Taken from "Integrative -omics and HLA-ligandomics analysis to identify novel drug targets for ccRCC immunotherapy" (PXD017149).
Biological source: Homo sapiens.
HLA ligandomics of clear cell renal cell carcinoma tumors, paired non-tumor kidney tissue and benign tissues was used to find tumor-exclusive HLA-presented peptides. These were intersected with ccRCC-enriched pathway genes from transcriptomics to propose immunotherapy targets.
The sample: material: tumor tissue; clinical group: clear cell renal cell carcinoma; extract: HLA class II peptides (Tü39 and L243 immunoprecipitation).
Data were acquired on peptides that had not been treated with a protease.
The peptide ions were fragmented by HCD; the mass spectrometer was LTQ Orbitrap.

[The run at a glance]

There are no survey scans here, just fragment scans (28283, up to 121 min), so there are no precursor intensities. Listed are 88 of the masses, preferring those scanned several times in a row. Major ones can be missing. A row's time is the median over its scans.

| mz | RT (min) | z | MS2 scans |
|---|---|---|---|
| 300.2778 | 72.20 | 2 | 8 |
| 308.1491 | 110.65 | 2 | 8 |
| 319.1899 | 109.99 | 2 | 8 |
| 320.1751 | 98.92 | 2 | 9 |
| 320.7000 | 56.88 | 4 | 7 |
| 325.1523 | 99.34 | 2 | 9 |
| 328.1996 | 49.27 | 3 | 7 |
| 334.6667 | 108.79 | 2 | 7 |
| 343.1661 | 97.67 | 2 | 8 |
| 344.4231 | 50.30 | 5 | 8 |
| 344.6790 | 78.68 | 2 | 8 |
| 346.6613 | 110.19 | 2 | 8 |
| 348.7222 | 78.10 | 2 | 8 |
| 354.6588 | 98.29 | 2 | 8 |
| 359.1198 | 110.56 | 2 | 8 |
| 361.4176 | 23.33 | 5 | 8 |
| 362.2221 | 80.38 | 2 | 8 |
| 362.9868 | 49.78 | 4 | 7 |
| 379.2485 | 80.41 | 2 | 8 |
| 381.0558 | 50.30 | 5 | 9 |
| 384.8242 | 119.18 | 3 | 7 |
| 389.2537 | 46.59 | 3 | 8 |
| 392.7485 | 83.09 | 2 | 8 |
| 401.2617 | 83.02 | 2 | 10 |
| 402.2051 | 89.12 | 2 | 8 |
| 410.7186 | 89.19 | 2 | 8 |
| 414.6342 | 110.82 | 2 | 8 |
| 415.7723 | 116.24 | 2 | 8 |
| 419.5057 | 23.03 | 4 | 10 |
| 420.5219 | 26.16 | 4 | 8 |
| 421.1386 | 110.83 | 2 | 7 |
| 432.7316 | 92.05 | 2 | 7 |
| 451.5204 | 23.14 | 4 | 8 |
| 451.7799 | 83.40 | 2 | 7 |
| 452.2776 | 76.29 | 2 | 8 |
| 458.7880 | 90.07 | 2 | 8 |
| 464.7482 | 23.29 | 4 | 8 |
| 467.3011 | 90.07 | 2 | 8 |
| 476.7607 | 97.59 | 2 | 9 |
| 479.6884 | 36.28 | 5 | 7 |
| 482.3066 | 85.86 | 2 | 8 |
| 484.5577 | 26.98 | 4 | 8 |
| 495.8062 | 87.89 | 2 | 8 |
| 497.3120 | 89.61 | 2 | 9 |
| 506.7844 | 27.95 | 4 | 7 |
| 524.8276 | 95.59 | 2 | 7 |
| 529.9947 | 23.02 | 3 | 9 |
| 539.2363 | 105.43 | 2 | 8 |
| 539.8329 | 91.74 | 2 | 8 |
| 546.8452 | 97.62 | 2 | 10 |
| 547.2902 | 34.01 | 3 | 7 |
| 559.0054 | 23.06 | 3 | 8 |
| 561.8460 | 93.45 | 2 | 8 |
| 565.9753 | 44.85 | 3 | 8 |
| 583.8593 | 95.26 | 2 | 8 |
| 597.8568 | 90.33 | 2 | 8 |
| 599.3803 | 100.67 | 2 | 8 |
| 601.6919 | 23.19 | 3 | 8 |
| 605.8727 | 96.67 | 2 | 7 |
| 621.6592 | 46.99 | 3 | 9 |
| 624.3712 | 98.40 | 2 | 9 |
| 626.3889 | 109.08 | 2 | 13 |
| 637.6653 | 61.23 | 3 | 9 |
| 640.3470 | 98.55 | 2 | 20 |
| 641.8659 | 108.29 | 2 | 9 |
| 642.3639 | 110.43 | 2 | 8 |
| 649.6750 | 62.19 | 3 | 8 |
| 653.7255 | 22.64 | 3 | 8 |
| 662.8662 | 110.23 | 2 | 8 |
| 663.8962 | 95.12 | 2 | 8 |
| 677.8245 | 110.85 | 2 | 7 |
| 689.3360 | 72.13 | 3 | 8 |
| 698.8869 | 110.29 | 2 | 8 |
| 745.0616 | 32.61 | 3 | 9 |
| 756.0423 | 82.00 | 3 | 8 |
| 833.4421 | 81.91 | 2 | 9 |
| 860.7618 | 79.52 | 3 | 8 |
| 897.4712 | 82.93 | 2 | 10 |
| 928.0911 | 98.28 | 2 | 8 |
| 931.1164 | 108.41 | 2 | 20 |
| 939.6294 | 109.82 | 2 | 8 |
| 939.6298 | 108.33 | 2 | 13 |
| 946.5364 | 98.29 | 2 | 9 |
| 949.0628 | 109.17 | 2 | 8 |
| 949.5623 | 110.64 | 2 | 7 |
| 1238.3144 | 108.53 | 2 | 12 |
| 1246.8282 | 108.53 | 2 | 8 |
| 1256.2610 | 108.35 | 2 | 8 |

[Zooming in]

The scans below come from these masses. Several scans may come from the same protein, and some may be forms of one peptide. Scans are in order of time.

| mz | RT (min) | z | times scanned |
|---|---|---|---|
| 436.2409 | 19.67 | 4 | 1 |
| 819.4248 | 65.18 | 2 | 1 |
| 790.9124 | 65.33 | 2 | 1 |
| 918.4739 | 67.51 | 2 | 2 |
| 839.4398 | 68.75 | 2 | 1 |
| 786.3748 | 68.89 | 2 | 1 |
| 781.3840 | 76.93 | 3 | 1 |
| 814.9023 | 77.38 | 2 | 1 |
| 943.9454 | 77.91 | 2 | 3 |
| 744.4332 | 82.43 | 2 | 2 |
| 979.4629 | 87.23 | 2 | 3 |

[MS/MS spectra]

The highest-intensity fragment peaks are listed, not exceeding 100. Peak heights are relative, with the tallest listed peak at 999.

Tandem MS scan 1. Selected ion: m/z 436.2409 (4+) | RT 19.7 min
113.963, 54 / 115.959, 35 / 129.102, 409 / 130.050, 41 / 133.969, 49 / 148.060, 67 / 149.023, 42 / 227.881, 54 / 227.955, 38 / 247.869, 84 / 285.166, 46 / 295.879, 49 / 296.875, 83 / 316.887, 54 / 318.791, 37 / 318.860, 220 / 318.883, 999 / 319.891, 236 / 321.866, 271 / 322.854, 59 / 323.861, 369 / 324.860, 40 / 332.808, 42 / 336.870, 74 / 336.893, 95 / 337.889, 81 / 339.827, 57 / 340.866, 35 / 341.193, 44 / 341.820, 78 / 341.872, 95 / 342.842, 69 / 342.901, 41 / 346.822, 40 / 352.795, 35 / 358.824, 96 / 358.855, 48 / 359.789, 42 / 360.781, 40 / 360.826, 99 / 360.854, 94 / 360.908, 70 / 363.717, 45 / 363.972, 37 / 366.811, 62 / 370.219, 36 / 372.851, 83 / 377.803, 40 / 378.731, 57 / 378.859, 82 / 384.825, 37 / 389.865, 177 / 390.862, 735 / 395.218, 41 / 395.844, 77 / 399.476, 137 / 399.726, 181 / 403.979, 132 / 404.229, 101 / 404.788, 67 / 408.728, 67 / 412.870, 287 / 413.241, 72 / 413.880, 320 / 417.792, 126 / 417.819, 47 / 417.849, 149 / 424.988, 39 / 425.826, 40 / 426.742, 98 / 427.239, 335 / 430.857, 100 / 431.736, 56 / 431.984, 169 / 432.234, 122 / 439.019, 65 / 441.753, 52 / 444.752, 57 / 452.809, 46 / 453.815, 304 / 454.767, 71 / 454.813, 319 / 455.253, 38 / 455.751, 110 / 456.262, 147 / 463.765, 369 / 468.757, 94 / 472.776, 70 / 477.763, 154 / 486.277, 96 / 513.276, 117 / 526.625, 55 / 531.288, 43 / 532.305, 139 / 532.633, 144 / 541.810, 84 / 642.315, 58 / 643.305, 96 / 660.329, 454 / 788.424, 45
Candidate peptides:
1. RQIRQGNTKQRIDE 99%
Source protein: Ezrin (EZR, P15311) (or a close relative)
Fragment annotation: 660.329 y5+, 427.239 b7++, 431.984 parent-NH3++++, 477.763 b8++, 456.262 b11+++, 432.234 parent-NH3++++ isotope, 404.229 b10+++, 643.305 y5-NH3+, 468.757 b8-H2O++, 541.810 b9++, 148.060 y1+, 642.315 y5-H2O+, 431.736 parent-H2O++++, 285.166 b2+, 788.424 y6+, 130.050 y1-H2O+, 370.219 b6++

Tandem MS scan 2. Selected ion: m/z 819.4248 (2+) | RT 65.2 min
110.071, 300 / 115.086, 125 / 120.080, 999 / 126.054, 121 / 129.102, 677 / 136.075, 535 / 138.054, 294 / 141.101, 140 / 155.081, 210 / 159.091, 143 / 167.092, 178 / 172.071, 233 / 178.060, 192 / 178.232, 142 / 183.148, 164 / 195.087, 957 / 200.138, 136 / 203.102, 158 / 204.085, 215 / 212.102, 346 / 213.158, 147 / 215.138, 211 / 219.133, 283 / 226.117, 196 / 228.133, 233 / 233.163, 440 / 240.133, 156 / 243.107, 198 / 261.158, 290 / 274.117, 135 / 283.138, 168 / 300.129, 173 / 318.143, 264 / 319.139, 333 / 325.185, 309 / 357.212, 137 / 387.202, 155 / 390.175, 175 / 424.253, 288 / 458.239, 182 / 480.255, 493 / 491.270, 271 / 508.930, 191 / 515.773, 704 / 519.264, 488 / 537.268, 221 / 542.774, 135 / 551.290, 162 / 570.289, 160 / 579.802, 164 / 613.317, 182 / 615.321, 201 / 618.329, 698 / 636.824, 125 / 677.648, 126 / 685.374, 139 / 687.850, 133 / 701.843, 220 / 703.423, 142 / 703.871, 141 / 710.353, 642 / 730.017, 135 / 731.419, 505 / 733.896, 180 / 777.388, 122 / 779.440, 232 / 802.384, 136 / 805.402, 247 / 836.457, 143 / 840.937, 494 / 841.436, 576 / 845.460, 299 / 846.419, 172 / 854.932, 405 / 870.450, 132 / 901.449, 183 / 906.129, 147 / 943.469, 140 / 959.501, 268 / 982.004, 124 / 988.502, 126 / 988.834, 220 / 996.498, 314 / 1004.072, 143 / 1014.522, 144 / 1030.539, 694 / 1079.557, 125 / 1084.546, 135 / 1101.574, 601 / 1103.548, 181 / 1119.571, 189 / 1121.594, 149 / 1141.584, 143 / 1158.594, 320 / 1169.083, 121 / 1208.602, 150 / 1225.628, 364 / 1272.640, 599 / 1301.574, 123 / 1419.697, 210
Candidate peptides:
1. GHPNIVINNAAGNFIS 99%
Source protein: 2,4-dienoyl-CoA reductase [(3E)-enoyl-CoA-producing], mitochondrial (DECR1, Q16698)
Fragment annotation: 120.080 imm F, 195.087 b2+, 515.773 b10++, 618.329 b6+, 1030.539 b10+, 710.353 b14++, 1101.574 b11+, 1272.640 b13+, 731.419 b7+, 519.264 b5+, 233.163 internal FI-CO, 212.102 internal PN, 319.139 internal GNF, 1158.594 b12+, 325.185 internal PNI, 110.071 imm H, 845.460 b8+, 261.158 internal FI, 424.253 internal PNIV, 219.133 y2+, 491.270 a5+, 959.501 b9+, 172.071 internal GN, 228.133 internal NI, 537.268 y5+, 701.843 b14-NH3++, 1419.697 b14+, 243.107 internal AGN, 1119.571 y11+, 167.092 a2+, 390.175 internal AGNF, 300.129 internal NNA, 579.802 b12++, 551.290 b11++, 213.158 internal IV, 703.423 a7+, 200.138 internal NI-CO, 542.774 b11-NH3++, 1084.546 b11-NH3+, 636.824 b13++

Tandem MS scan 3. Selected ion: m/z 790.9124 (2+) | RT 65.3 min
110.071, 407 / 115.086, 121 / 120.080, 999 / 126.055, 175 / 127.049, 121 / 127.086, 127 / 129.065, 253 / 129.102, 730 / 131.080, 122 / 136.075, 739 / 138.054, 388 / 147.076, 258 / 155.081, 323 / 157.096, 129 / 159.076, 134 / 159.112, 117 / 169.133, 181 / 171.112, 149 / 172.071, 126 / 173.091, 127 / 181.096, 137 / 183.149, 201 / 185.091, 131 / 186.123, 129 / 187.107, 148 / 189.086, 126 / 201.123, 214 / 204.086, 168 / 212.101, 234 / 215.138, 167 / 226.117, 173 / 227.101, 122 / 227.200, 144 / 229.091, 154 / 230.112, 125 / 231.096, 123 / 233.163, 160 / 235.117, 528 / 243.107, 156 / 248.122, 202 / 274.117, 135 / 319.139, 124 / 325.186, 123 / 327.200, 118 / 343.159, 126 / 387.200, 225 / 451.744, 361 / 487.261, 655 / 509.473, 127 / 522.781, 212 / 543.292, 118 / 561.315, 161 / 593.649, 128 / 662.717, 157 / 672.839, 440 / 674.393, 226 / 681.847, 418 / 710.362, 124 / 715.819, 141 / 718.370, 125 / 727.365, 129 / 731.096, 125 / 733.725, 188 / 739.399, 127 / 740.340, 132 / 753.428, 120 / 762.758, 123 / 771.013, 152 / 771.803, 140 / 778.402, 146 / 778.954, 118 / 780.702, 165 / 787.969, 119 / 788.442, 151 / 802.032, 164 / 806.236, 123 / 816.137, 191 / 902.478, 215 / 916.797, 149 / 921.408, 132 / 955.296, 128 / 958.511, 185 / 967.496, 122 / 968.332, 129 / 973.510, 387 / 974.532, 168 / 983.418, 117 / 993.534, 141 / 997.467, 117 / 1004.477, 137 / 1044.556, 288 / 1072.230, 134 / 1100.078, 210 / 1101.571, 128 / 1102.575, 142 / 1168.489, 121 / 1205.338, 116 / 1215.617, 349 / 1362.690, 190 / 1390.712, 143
Against scan 2, the neutral mass is about 57.02 Da lighter. Shifted by that mass: that scan's b6+ to 561.315 (b5+ here), b7+ to 674.393 (b6+ here), b8+ to 788.442 (b7+ here), b9+ to 902.478 (b8+ here), b10+ to 973.510 (b9+ here).
Candidate peptides:
1. HPNIVINNAAGNFIS 99%
Source protein: 2,4-dienoyl-CoA reductase [(3E)-enoyl-CoA-producing], mitochondrial (DECR1, Q16698)
Fragment annotation: 120.080 imm F, 487.261 b9++, 235.117 b2+, 672.839 b13-H2O++, 681.847 b13++, 110.071 imm H, 973.510 b9+, 451.744 b8++, 1215.617 b12+, 1044.556 b10+, 674.393 b6+, 902.478 b8+, 201.123 y2-H2O+, 522.781 b10++, 1362.690 b13+, 561.315 b5+, 243.107 internal AGN, 788.442 b7+, 1102.575 b11+ isotope, 1101.571 b11+, 319.139 internal GNF, 325.186 internal PNI, 327.200 internal NIV

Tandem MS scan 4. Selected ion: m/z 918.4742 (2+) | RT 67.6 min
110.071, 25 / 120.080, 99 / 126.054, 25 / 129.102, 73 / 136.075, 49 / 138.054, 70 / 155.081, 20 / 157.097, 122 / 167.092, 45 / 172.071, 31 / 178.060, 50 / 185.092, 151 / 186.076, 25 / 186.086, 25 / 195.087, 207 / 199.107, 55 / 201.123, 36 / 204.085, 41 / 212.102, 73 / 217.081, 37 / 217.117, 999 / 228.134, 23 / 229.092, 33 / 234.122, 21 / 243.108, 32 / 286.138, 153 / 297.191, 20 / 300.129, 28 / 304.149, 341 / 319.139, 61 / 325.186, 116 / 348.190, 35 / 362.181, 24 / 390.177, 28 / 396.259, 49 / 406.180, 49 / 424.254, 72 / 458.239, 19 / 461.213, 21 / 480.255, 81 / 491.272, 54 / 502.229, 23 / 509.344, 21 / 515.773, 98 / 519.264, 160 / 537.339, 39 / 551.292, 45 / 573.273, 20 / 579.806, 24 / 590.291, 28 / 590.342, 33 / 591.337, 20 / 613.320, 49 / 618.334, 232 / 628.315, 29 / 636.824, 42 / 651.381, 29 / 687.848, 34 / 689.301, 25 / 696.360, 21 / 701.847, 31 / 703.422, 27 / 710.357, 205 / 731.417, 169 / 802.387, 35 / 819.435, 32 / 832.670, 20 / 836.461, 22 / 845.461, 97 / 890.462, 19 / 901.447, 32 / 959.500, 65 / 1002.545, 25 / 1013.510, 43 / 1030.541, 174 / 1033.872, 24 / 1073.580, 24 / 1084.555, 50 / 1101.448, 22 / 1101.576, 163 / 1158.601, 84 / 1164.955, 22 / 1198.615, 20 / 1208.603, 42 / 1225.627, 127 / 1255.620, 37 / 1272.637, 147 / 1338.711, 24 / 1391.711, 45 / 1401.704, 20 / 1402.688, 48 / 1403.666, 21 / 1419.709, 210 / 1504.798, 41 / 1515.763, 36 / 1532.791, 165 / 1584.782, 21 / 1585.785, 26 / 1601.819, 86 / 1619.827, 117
Against scan 2, the neutral mass is about 198.10 Da heavier. Shared peaks include that scan's b11+, b11++, b12+, b12++, b13+, b13++, b14+ and b14++.
Candidate peptides:
1. GHPNIVINNAAGNFISPT 99%
Source protein: 2,4-dienoyl-CoA reductase [(3E)-enoyl-CoA-producing], mitochondrial (DECR1, Q16698)
Fragment annotation: 217.117 y2+, 304.149 y3+, 618.334 b6+, 1419.709 b14+, 195.087 b2+, 710.357 b14++, 1030.541 b10+, 731.417 b7+, 1532.791 b15+, 1101.576 b11+, 519.264 b5+, 286.138 y3-H2O+, 185.092 internal SP, 1272.637 b13+, 157.097 internal SP-CO, 1619.827 b16+, 325.186 internal PNI, 120.080 imm F, 515.773 b10++, 845.461 b8+, 1601.819 b16-H2O+, 1158.601 b12+, 480.255 b9++, 212.102 internal PN, 424.254 internal PNIV, 959.500 b9+, 319.139 internal GNF, 199.107 y2-H2O+, 491.272 a5+, 1084.555 b11-NH3+, 406.180 b4+, 1402.688 b14-NH3+, 551.292 b11++, 167.092 a2+, 1391.711 a14+, 1013.510 b10-NH3+, 636.824 b13++, 1504.798 a15+, 537.339 internal PNIVI, 1255.620 b13-NH3+, 201.123 internal IS, 1515.763 b15-NH3+, 348.190 internal FIS, 229.092 internal NN, 590.342 a6+, 243.108 internal AGN, 701.847 b14-NH3++, 172.071 internal GN, 651.381 internal PNIVIN, 628.315 b13-NH3++, 300.129 internal NNA, 390.177 internal AGNF, 703.422 a7+, 186.086 internal NA, 1002.545 a10+, 110.071 imm H, 1073.580 a11+, 579.806 b12++, 228.134 internal NI, 1401.704 b14-H2O+

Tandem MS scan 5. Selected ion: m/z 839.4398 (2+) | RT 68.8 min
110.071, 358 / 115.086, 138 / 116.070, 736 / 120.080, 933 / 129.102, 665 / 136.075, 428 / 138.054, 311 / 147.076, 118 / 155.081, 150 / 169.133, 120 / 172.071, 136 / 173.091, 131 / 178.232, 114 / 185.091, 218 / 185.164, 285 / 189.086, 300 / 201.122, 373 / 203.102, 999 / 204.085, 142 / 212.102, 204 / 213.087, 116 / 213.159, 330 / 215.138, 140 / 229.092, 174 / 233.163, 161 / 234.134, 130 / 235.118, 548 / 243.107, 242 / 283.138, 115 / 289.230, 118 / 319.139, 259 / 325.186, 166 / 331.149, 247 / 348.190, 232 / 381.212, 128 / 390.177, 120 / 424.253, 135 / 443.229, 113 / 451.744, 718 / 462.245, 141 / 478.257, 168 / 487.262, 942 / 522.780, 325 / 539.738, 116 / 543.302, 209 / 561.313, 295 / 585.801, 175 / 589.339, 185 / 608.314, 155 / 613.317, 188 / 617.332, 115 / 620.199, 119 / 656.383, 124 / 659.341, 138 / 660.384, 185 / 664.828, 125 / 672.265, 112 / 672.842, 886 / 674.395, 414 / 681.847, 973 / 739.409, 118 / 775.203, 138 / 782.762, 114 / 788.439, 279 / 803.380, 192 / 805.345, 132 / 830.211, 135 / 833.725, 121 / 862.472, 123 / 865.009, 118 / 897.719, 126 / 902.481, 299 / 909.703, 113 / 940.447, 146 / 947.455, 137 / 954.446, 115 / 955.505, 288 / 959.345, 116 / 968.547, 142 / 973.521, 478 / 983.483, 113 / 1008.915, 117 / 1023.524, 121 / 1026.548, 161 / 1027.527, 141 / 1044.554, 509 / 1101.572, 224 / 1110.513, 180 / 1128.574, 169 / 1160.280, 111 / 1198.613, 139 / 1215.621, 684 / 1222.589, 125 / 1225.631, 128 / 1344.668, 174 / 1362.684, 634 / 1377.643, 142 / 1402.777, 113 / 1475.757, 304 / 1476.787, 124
Relative to scan 3, the neutral mass is about 97.05 Da heavier. The peaks in common include scan 3's b9+, b9++, b10+, b10++, b11+, b12+, b13+ and b13++.
Candidate peptides:
1. HPNIVINNAAGNFISP 99%
Source protein: 2,4-dienoyl-CoA reductase [(3E)-enoyl-CoA-producing], mitochondrial (DECR1, Q16698)
Fragment annotation: 203.102 y2+, 681.847 b13++, 487.262 b9++, 120.080 imm F, 672.842 b13-H2O++, 116.070 y1+, 451.744 b8++, 1215.621 b12+, 1362.684 b13+, 235.118 b2+, 1044.554 b10+, 973.521 b9+, 674.395 b6+, 201.122 internal IS, 110.071 imm H, 213.159 internal IV, 522.780 b10++, 1475.757 b14+, 902.481 b8+, 561.313 b5+, 955.505 b9-H2O+, 185.164 internal IV-CO, 788.439 b7+, 319.139 internal GNF, 331.149 b3-H2O+, 243.107 internal AGN, 348.190 internal FIS, 1101.572 b11+, 185.091 y2-H2O+, 543.302 b5-H2O+, 212.102 internal PN, 229.092 internal NN, 1344.668 b13-H2O+, 478.257 b9-H2O++, 325.186 internal PNI, 1026.548 b10-H2O+, 608.314 b12++, 1027.527 b10-NH3+, 462.245 b4+, 172.071 internal GN, 424.253 internal PNIV, 656.383 b6-H2O+, 390.177 internal AGNF, 443.229 b8-NH3++

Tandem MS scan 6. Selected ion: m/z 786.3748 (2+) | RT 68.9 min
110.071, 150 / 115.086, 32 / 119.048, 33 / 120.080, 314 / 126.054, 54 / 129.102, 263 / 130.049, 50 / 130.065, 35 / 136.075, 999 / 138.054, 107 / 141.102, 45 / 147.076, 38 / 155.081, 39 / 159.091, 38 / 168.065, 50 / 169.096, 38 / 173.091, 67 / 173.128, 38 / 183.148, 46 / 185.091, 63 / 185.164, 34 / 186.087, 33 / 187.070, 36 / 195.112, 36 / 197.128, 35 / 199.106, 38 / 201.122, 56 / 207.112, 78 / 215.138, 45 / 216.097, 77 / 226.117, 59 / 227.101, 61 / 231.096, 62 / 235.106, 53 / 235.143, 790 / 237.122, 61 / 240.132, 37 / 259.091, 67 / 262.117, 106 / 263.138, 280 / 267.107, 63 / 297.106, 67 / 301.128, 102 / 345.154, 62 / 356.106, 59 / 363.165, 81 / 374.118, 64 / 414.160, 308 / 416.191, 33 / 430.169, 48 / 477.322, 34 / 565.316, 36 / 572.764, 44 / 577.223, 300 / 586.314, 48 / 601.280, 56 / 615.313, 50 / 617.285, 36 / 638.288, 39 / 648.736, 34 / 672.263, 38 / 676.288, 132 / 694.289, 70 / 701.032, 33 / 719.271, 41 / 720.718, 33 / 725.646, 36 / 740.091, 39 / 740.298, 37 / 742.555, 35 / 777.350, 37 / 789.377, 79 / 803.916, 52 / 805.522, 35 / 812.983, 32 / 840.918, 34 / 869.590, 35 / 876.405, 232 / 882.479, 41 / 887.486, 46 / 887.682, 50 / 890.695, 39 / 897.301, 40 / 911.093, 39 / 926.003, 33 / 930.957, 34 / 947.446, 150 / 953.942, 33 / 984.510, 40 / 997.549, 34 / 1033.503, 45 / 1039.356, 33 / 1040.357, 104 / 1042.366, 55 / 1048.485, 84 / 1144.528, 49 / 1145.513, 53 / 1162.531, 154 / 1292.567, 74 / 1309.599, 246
Candidate peptides:
1. YVFNTASLVYHEE 99%
Source protein: Lipopolysaccharide-binding protein (LBP, P18428)
Fragment annotation: 136.075 imm Y, 235.143 a2+, 120.080 imm F, 414.160 y3+, 577.223 y4+, 263.138 b2+, 1309.599 y11+, 876.405 y7+, 1162.531 y10+, 110.071 imm H, 947.446 y8+, 676.288 y5+, 262.117 internal FN, 301.128 internal YH, 1048.485 y9+, 363.165 internal FNT, 789.377 y6+, 216.097 internal NT, 1292.567 y11-NH3+, 173.091 internal TA, 259.091 y2-H2O+, 267.107 internal HE, 345.154 internal FNT-H2O, 201.122 internal SL, 1145.513 y10-NH3+, 130.049 y1-H2O+, 1144.528 y10-H2O+, 430.169 internal YHE, 572.764 y10-H2O++, 155.081 internal TA-H2O, 173.128 internal SL-CO

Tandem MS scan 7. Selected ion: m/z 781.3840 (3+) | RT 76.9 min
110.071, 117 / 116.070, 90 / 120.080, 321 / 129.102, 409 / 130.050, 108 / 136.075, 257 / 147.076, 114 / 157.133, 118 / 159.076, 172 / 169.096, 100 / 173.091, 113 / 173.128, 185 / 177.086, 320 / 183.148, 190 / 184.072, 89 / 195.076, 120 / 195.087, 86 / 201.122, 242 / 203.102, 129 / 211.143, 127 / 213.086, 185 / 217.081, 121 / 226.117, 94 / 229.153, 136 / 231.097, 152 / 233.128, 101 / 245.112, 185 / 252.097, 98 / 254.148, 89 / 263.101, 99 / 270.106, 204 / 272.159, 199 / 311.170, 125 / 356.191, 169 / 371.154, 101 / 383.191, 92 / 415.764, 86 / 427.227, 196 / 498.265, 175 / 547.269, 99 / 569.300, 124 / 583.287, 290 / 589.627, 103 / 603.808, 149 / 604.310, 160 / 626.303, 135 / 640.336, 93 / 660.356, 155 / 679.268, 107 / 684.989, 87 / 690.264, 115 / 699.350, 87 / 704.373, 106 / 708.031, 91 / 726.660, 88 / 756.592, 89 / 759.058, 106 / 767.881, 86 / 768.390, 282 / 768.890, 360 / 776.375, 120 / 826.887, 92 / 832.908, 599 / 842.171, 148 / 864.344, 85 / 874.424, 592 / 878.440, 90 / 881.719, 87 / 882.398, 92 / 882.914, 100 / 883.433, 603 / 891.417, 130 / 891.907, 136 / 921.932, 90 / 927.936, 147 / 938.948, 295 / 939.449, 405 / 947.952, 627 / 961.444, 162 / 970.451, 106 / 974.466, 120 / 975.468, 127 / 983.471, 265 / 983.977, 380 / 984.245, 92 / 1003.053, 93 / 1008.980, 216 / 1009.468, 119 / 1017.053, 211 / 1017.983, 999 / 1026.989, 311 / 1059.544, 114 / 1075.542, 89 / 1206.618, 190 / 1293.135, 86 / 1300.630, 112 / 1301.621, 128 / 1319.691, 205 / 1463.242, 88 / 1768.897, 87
Candidate peptides:
1. LPGDKSKAFDFLSEETEASLAS 99%
Source protein: C-Jun-amino-terminal kinase-interacting protein 4 (SPAG9, O60271)
Fragment annotation: 1017.983 b19-H2O++, 947.952 b17++, 883.433 b16++, 832.908 b15++, 874.424 b16-H2O++, 939.449 b17-NH3++, 983.977 b18++ isotope, 768.890 b14++ isotope, 120.080 imm F, 177.086 y2+, 1026.989 b19++, 938.948 b17-H2O++, 768.390 b14++, 983.471 b18++, 201.122 internal LS, 1319.691 b12+, 270.106 internal PGD, 272.159 y3-H2O+, 183.148 a2+, 1206.618 b11+, 213.086 internal ET-H2O, 173.128 internal LS-CO, 159.076 y2-H2O+, 604.310 b11++ isotope, 660.356 b12++, 231.097 internal ET, 603.808 b11++, 203.102 internal ET-CO, 211.143 b2+, 217.081 internal SE, 974.466 b18-H2O++, 1059.544 b10+, 263.101 internal FD, 383.191 b4+

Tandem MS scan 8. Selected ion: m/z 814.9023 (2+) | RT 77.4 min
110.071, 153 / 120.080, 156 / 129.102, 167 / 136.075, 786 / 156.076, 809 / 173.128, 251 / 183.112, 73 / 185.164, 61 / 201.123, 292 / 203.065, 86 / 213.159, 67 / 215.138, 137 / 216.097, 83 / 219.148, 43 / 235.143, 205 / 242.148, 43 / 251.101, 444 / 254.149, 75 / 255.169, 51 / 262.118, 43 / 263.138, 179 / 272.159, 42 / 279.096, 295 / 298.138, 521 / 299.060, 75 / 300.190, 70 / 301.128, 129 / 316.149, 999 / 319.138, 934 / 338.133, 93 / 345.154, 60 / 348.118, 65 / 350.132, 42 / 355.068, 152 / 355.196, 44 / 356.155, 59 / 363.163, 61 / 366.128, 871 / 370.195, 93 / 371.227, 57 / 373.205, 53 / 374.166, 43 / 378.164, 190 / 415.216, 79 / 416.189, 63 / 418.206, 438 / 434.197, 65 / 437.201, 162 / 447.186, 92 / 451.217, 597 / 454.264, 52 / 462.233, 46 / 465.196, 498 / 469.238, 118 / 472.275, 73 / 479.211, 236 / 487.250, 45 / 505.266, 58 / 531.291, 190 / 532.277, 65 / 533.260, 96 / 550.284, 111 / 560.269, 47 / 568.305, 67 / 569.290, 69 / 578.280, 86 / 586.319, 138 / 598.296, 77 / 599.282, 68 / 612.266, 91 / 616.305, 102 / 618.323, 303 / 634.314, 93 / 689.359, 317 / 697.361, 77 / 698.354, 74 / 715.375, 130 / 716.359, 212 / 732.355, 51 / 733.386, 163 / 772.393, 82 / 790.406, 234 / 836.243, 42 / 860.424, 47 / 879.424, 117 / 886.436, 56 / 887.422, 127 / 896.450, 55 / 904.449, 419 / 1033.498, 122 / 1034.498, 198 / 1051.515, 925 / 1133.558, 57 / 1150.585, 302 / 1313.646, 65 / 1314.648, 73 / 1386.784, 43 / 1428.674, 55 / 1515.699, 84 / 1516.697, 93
Candidate peptides:
1. ISDYVFNTASLVYH 99%
Source protein: Lipopolysaccharide-binding protein (LBP, P18428)
Fragment annotation: 316.149 b3+, 319.138 y2+, 1051.515 y9+, 366.128 internal SDY, 156.076 y1+, 136.075 imm Y, 451.217 a4+, 298.138 b3-H2O+, 465.196 internal SDYV, 251.101 internal DY-CO, 418.206 y3+, 904.449 y8+, 689.359 y6+, 618.323 y5+, 1150.585 y10+, 279.096 internal DY, 201.123 b2+, 173.128 a2+, 479.211 b4+, 790.406 y7+, 235.143 internal YV-CO, 1034.498 y9-NH3+, 378.164 internal DYV, 531.291 y4+, 263.138 internal YV, 120.080 imm F, 110.071 imm H, 301.128 y2-H2O+, 887.422 y8-NH3+, 1033.498 y9-H2O+, 550.284 a5+, 1516.697 y13+ isotope, 203.065 internal SD, 578.280 b5+, 1515.699 y13+, 216.097 internal NT, 772.393 y7-H2O+, 254.149 internal ASL-H2O, 183.112 b2-H2O+, 1314.648 y11+ isotope, 300.190 internal SLV, 213.159 internal LV, 1313.646 y11+, 348.118 internal SDY-H2O, 363.163 internal FNT, 185.164 internal LV-CO, 345.154 internal FNT-H2O, 371.227 internal ASLV, 1133.558 y10-NH3+, 886.436 y8-H2O+, 1428.674 y12+, 373.205 internal TASL, 560.269 b5-H2O+, 462.233 internal VFNT, 262.118 internal FN, 374.166 internal NTAS, 272.159 internal ASL

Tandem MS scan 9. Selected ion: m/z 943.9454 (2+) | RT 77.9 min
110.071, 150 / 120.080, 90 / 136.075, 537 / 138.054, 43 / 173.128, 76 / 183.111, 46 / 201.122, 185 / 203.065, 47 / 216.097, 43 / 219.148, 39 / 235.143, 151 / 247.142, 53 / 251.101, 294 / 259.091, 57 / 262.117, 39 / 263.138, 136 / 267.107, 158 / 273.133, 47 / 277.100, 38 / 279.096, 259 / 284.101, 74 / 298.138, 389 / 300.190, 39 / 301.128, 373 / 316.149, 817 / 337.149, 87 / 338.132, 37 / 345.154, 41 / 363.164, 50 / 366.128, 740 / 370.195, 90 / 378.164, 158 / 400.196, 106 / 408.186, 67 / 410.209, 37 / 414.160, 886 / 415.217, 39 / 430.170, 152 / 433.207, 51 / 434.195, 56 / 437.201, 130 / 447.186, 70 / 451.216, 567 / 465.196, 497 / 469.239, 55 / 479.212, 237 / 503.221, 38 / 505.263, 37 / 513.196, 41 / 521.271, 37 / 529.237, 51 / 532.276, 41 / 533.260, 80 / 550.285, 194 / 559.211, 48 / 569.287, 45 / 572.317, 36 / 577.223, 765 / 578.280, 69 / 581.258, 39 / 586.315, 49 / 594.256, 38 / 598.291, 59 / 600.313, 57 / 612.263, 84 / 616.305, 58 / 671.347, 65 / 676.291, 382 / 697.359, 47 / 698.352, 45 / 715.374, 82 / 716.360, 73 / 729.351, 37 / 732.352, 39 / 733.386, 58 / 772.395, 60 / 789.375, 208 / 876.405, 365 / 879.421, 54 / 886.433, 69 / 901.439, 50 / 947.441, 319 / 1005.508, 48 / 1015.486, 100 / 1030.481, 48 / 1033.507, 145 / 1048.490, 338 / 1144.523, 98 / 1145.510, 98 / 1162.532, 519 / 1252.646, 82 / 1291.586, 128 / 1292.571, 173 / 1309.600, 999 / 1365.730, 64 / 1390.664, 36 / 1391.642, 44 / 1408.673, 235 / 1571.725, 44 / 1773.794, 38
Against scan 8, the neutral mass is about 258.09 Da heavier. The peaks in common include scan 8's b2+, b3+, b4+ and b5+. Moved by the same mass: that scan's y1+ to 414.160 (y3+ here), y2+ to 577.223 (y4+ here), y3+ to 676.291 (y5+ here), y4+ to 789.375 (y6+ here), y5+ to 876.405 (y7+ here).
Candidate peptides:
1. ISDYVFNTASLVYHEE 99%
Source protein: Lipopolysaccharide-binding protein (LBP, P18428)
Fragment annotation: 1309.600 y11+, 414.160 y3+, 316.149 b3+, 577.223 y4+, 366.128 internal SDY, 451.216 a4+, 136.075 imm Y, 1162.532 y10+, 465.196 internal SDYV, 298.138 b3-H2O+, 676.291 y5+, 301.128 internal YH, 876.405 y7+, 1048.490 y9+, 947.441 y8+, 251.101 internal DY-CO, 279.096 internal DY, 479.212 b4+, 1408.673 y12+, 789.375 y6+, 550.285 a5+, 201.122 b2+, 1292.571 y11-NH3+, 267.107 internal HE, 378.164 internal DYV, 430.170 internal YHE, 235.143 internal YV-CO, 110.071 imm H, 263.138 internal YV, 1291.586 y11-H2O+, 400.196 internal VYH, 1145.510 y10-NH3+, 1144.523 y10-H2O+, 120.080 imm F, 173.128 a2+, 578.280 b5+, 259.091 y2-H2O+, 247.142 internal VF, 529.237 internal VYHE, 363.164 internal FNT, 559.211 y4-H2O+, 1030.481 y9-H2O+, 203.065 internal SD, 273.133 internal YH-CO, 183.111 b2-H2O+, 1571.725 y13+, 1391.642 y12-NH3+, 216.097 internal NT, 345.154 internal FNT-H2O, 219.148 internal VF-CO, 300.190 internal SLV, 262.117 internal FN, 1773.794 y15+, 277.100 y2+, 410.209 internal YVF, 1390.664 y12-H2O+

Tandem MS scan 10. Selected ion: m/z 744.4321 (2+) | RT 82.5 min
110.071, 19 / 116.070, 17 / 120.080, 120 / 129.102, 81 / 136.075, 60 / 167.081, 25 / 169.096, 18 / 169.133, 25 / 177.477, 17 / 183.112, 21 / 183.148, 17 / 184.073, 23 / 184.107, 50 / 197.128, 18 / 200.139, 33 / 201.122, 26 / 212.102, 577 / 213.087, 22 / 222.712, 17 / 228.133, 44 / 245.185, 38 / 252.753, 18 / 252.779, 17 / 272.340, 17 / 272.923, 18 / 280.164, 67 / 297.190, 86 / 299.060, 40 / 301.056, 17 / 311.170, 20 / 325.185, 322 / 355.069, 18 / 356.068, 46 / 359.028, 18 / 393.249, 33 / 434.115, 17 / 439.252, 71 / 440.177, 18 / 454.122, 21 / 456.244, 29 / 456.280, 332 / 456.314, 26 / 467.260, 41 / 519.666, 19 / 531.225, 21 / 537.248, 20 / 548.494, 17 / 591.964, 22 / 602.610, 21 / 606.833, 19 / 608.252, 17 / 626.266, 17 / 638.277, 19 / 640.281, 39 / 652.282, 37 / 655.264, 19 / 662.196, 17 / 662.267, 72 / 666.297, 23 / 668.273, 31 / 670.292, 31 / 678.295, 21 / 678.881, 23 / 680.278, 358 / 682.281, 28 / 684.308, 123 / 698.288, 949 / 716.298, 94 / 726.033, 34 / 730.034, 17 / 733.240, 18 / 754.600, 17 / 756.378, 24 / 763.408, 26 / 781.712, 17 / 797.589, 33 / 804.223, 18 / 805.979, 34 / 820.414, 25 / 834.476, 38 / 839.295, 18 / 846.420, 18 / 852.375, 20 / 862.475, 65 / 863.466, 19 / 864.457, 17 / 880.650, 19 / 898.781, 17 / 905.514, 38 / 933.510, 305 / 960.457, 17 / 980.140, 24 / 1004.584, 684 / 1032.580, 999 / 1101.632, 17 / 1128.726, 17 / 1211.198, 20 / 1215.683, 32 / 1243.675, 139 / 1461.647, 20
Candidate peptides:
1. LSTRFGTVAVPNIL 99%
Source protein: Thioredoxin domain-containing protein 15 (TXNDC15, Q96J42)
Fragment annotation: 1032.580 b10+, 1004.584 a10+, 456.280 y4+, 325.185 internal PNI, 933.510 b9+, 1243.675 b12+, 120.080 imm F, 439.252 y4-NH3+, 862.475 b8+, 467.260 b9++, 834.476 a8+, 905.514 a9+, 245.185 y2+, 1215.683 a12+, 763.408 b7+, 201.122 b2+, 678.881 b13++, 183.112 b2-H2O+, 311.170 internal VPN

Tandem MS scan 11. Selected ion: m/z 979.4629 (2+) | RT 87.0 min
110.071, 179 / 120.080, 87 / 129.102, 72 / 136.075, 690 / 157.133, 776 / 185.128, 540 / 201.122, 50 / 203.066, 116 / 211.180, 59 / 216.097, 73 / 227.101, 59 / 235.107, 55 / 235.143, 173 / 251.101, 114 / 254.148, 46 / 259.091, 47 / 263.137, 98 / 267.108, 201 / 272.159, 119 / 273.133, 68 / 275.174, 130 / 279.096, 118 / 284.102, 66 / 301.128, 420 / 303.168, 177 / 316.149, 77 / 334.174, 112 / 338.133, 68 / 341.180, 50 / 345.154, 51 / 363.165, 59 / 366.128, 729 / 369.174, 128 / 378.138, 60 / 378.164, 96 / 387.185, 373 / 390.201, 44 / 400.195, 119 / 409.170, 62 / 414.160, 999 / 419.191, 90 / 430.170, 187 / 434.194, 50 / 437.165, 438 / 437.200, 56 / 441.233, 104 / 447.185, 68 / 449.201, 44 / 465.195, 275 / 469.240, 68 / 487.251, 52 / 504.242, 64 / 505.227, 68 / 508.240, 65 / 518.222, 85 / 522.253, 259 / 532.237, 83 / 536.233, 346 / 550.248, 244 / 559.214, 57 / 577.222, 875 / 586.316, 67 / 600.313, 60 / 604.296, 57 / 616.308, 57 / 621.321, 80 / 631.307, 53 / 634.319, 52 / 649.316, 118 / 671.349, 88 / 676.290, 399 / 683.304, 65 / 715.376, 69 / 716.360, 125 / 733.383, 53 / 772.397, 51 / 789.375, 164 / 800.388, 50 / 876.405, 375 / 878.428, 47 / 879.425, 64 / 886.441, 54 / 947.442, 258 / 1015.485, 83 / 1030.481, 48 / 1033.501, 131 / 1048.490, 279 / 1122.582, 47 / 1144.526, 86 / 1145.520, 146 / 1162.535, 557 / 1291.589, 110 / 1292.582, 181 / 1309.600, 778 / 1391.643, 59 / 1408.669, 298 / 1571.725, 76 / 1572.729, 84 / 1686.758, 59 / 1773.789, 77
Compared with scan 9, this peptide measures about 71.04 Da heavier. The peaks in common include that scan's y7+, y8+, y9+, y10+, y11+, y12+, y13+ and y15+. Shifted by that mass: that scan's b2+ to 272.159 (b3+ here), b3+ to 387.185 (b4+ here), b4+ to 550.248 (b5+ here), b5+ to 649.316 (b6+ here).
Candidate peptides:
1. AISDYVFNTASLVYHEE 99%
Source protein: Lipopolysaccharide-binding protein (LBP, P18428)
Fragment annotation: 414.160 y3+, 577.222 y4+, 1309.600 y11+, 157.133 a2+, 366.128 internal SDY, 136.075 imm Y, 1162.535 y10+, 185.128 b2+, 301.128 internal YH, 676.290 y5+, 876.405 y7+, 387.185 b4+, 1408.669 y12+, 1048.490 y9+, 465.195 internal SDYV, 522.253 a5+, 947.442 y8+, 550.248 b5+, 267.108 internal HE, 430.170 internal YHE, 1292.582 y11-NH3+, 110.071 imm H, 235.143 internal YV-CO, 789.375 y6+, 369.174 b4-H2O+, 400.195 internal VYH, 272.159 b3+, 649.316 b6+, 279.096 internal DY, 203.066 internal SD, 251.101 internal DY-CO, 1291.589 y11-H2O+, 263.137 internal YV, 378.164 internal DYV, 120.080 imm F, 1144.526 y10-H2O+, 1572.729 y13+ isotope, 532.237 b5-H2O+, 621.321 a6+, 1773.789 y15+, 316.149 internal ISD, 1571.725 y13+, 216.097 internal NT, 273.133 internal YH-CO, 1686.758 y14+, 1391.643 y12-NH3+, 363.165 internal FNT, 559.214 y4-H2O+, 631.307 b6-H2O+, 345.154 internal FNT-H2O, 201.122 internal IS, 1030.481 y9-H2O+, 259.091 y2-H2O+, 254.148 b3-H2O+

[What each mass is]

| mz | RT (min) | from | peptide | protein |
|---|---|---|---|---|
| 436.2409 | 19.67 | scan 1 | RQIRQGNTKQRIDE | EZR (or a close relative) |
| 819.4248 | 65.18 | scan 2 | GHPNIVINNAAGNFIS | DECR1 |
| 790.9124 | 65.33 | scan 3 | HPNIVINNAAGNFIS | DECR1 |
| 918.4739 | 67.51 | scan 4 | GHPNIVINNAAGNFISPT | DECR1 |
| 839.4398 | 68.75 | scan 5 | HPNIVINNAAGNFISP | DECR1 |
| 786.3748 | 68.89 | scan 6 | YVFNTASLVYHEE | LBP |
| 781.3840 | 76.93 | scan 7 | LPGDKSKAFDFLSEETEASLAS | SPAG9 |
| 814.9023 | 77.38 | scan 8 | ISDYVFNTASLVYH | LBP |
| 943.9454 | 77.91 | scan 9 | ISDYVFNTASLVYHEE | LBP |
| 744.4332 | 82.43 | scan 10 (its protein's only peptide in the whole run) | LSTRFGTVAVPNIL | TXNDC15 (rests on one peptide) |
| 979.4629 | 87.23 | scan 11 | AISDYVFNTASLVYHEE | LBP |

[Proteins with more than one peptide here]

- Scans 2, 3, 4 and 5: 4 peptides of 2,4-dienoyl-CoA reductase [(3E)-enoyl-CoA-producing], mitochondrial (DECR1, Q16698). These scans cover residues 136-153 of its 335 residues.
- Scans 6, 8, 9 and 11: 4 peptides of Lipopolysaccharide-binding protein (LBP, P18428). These scans cover residues 280-296 of its 481 residues.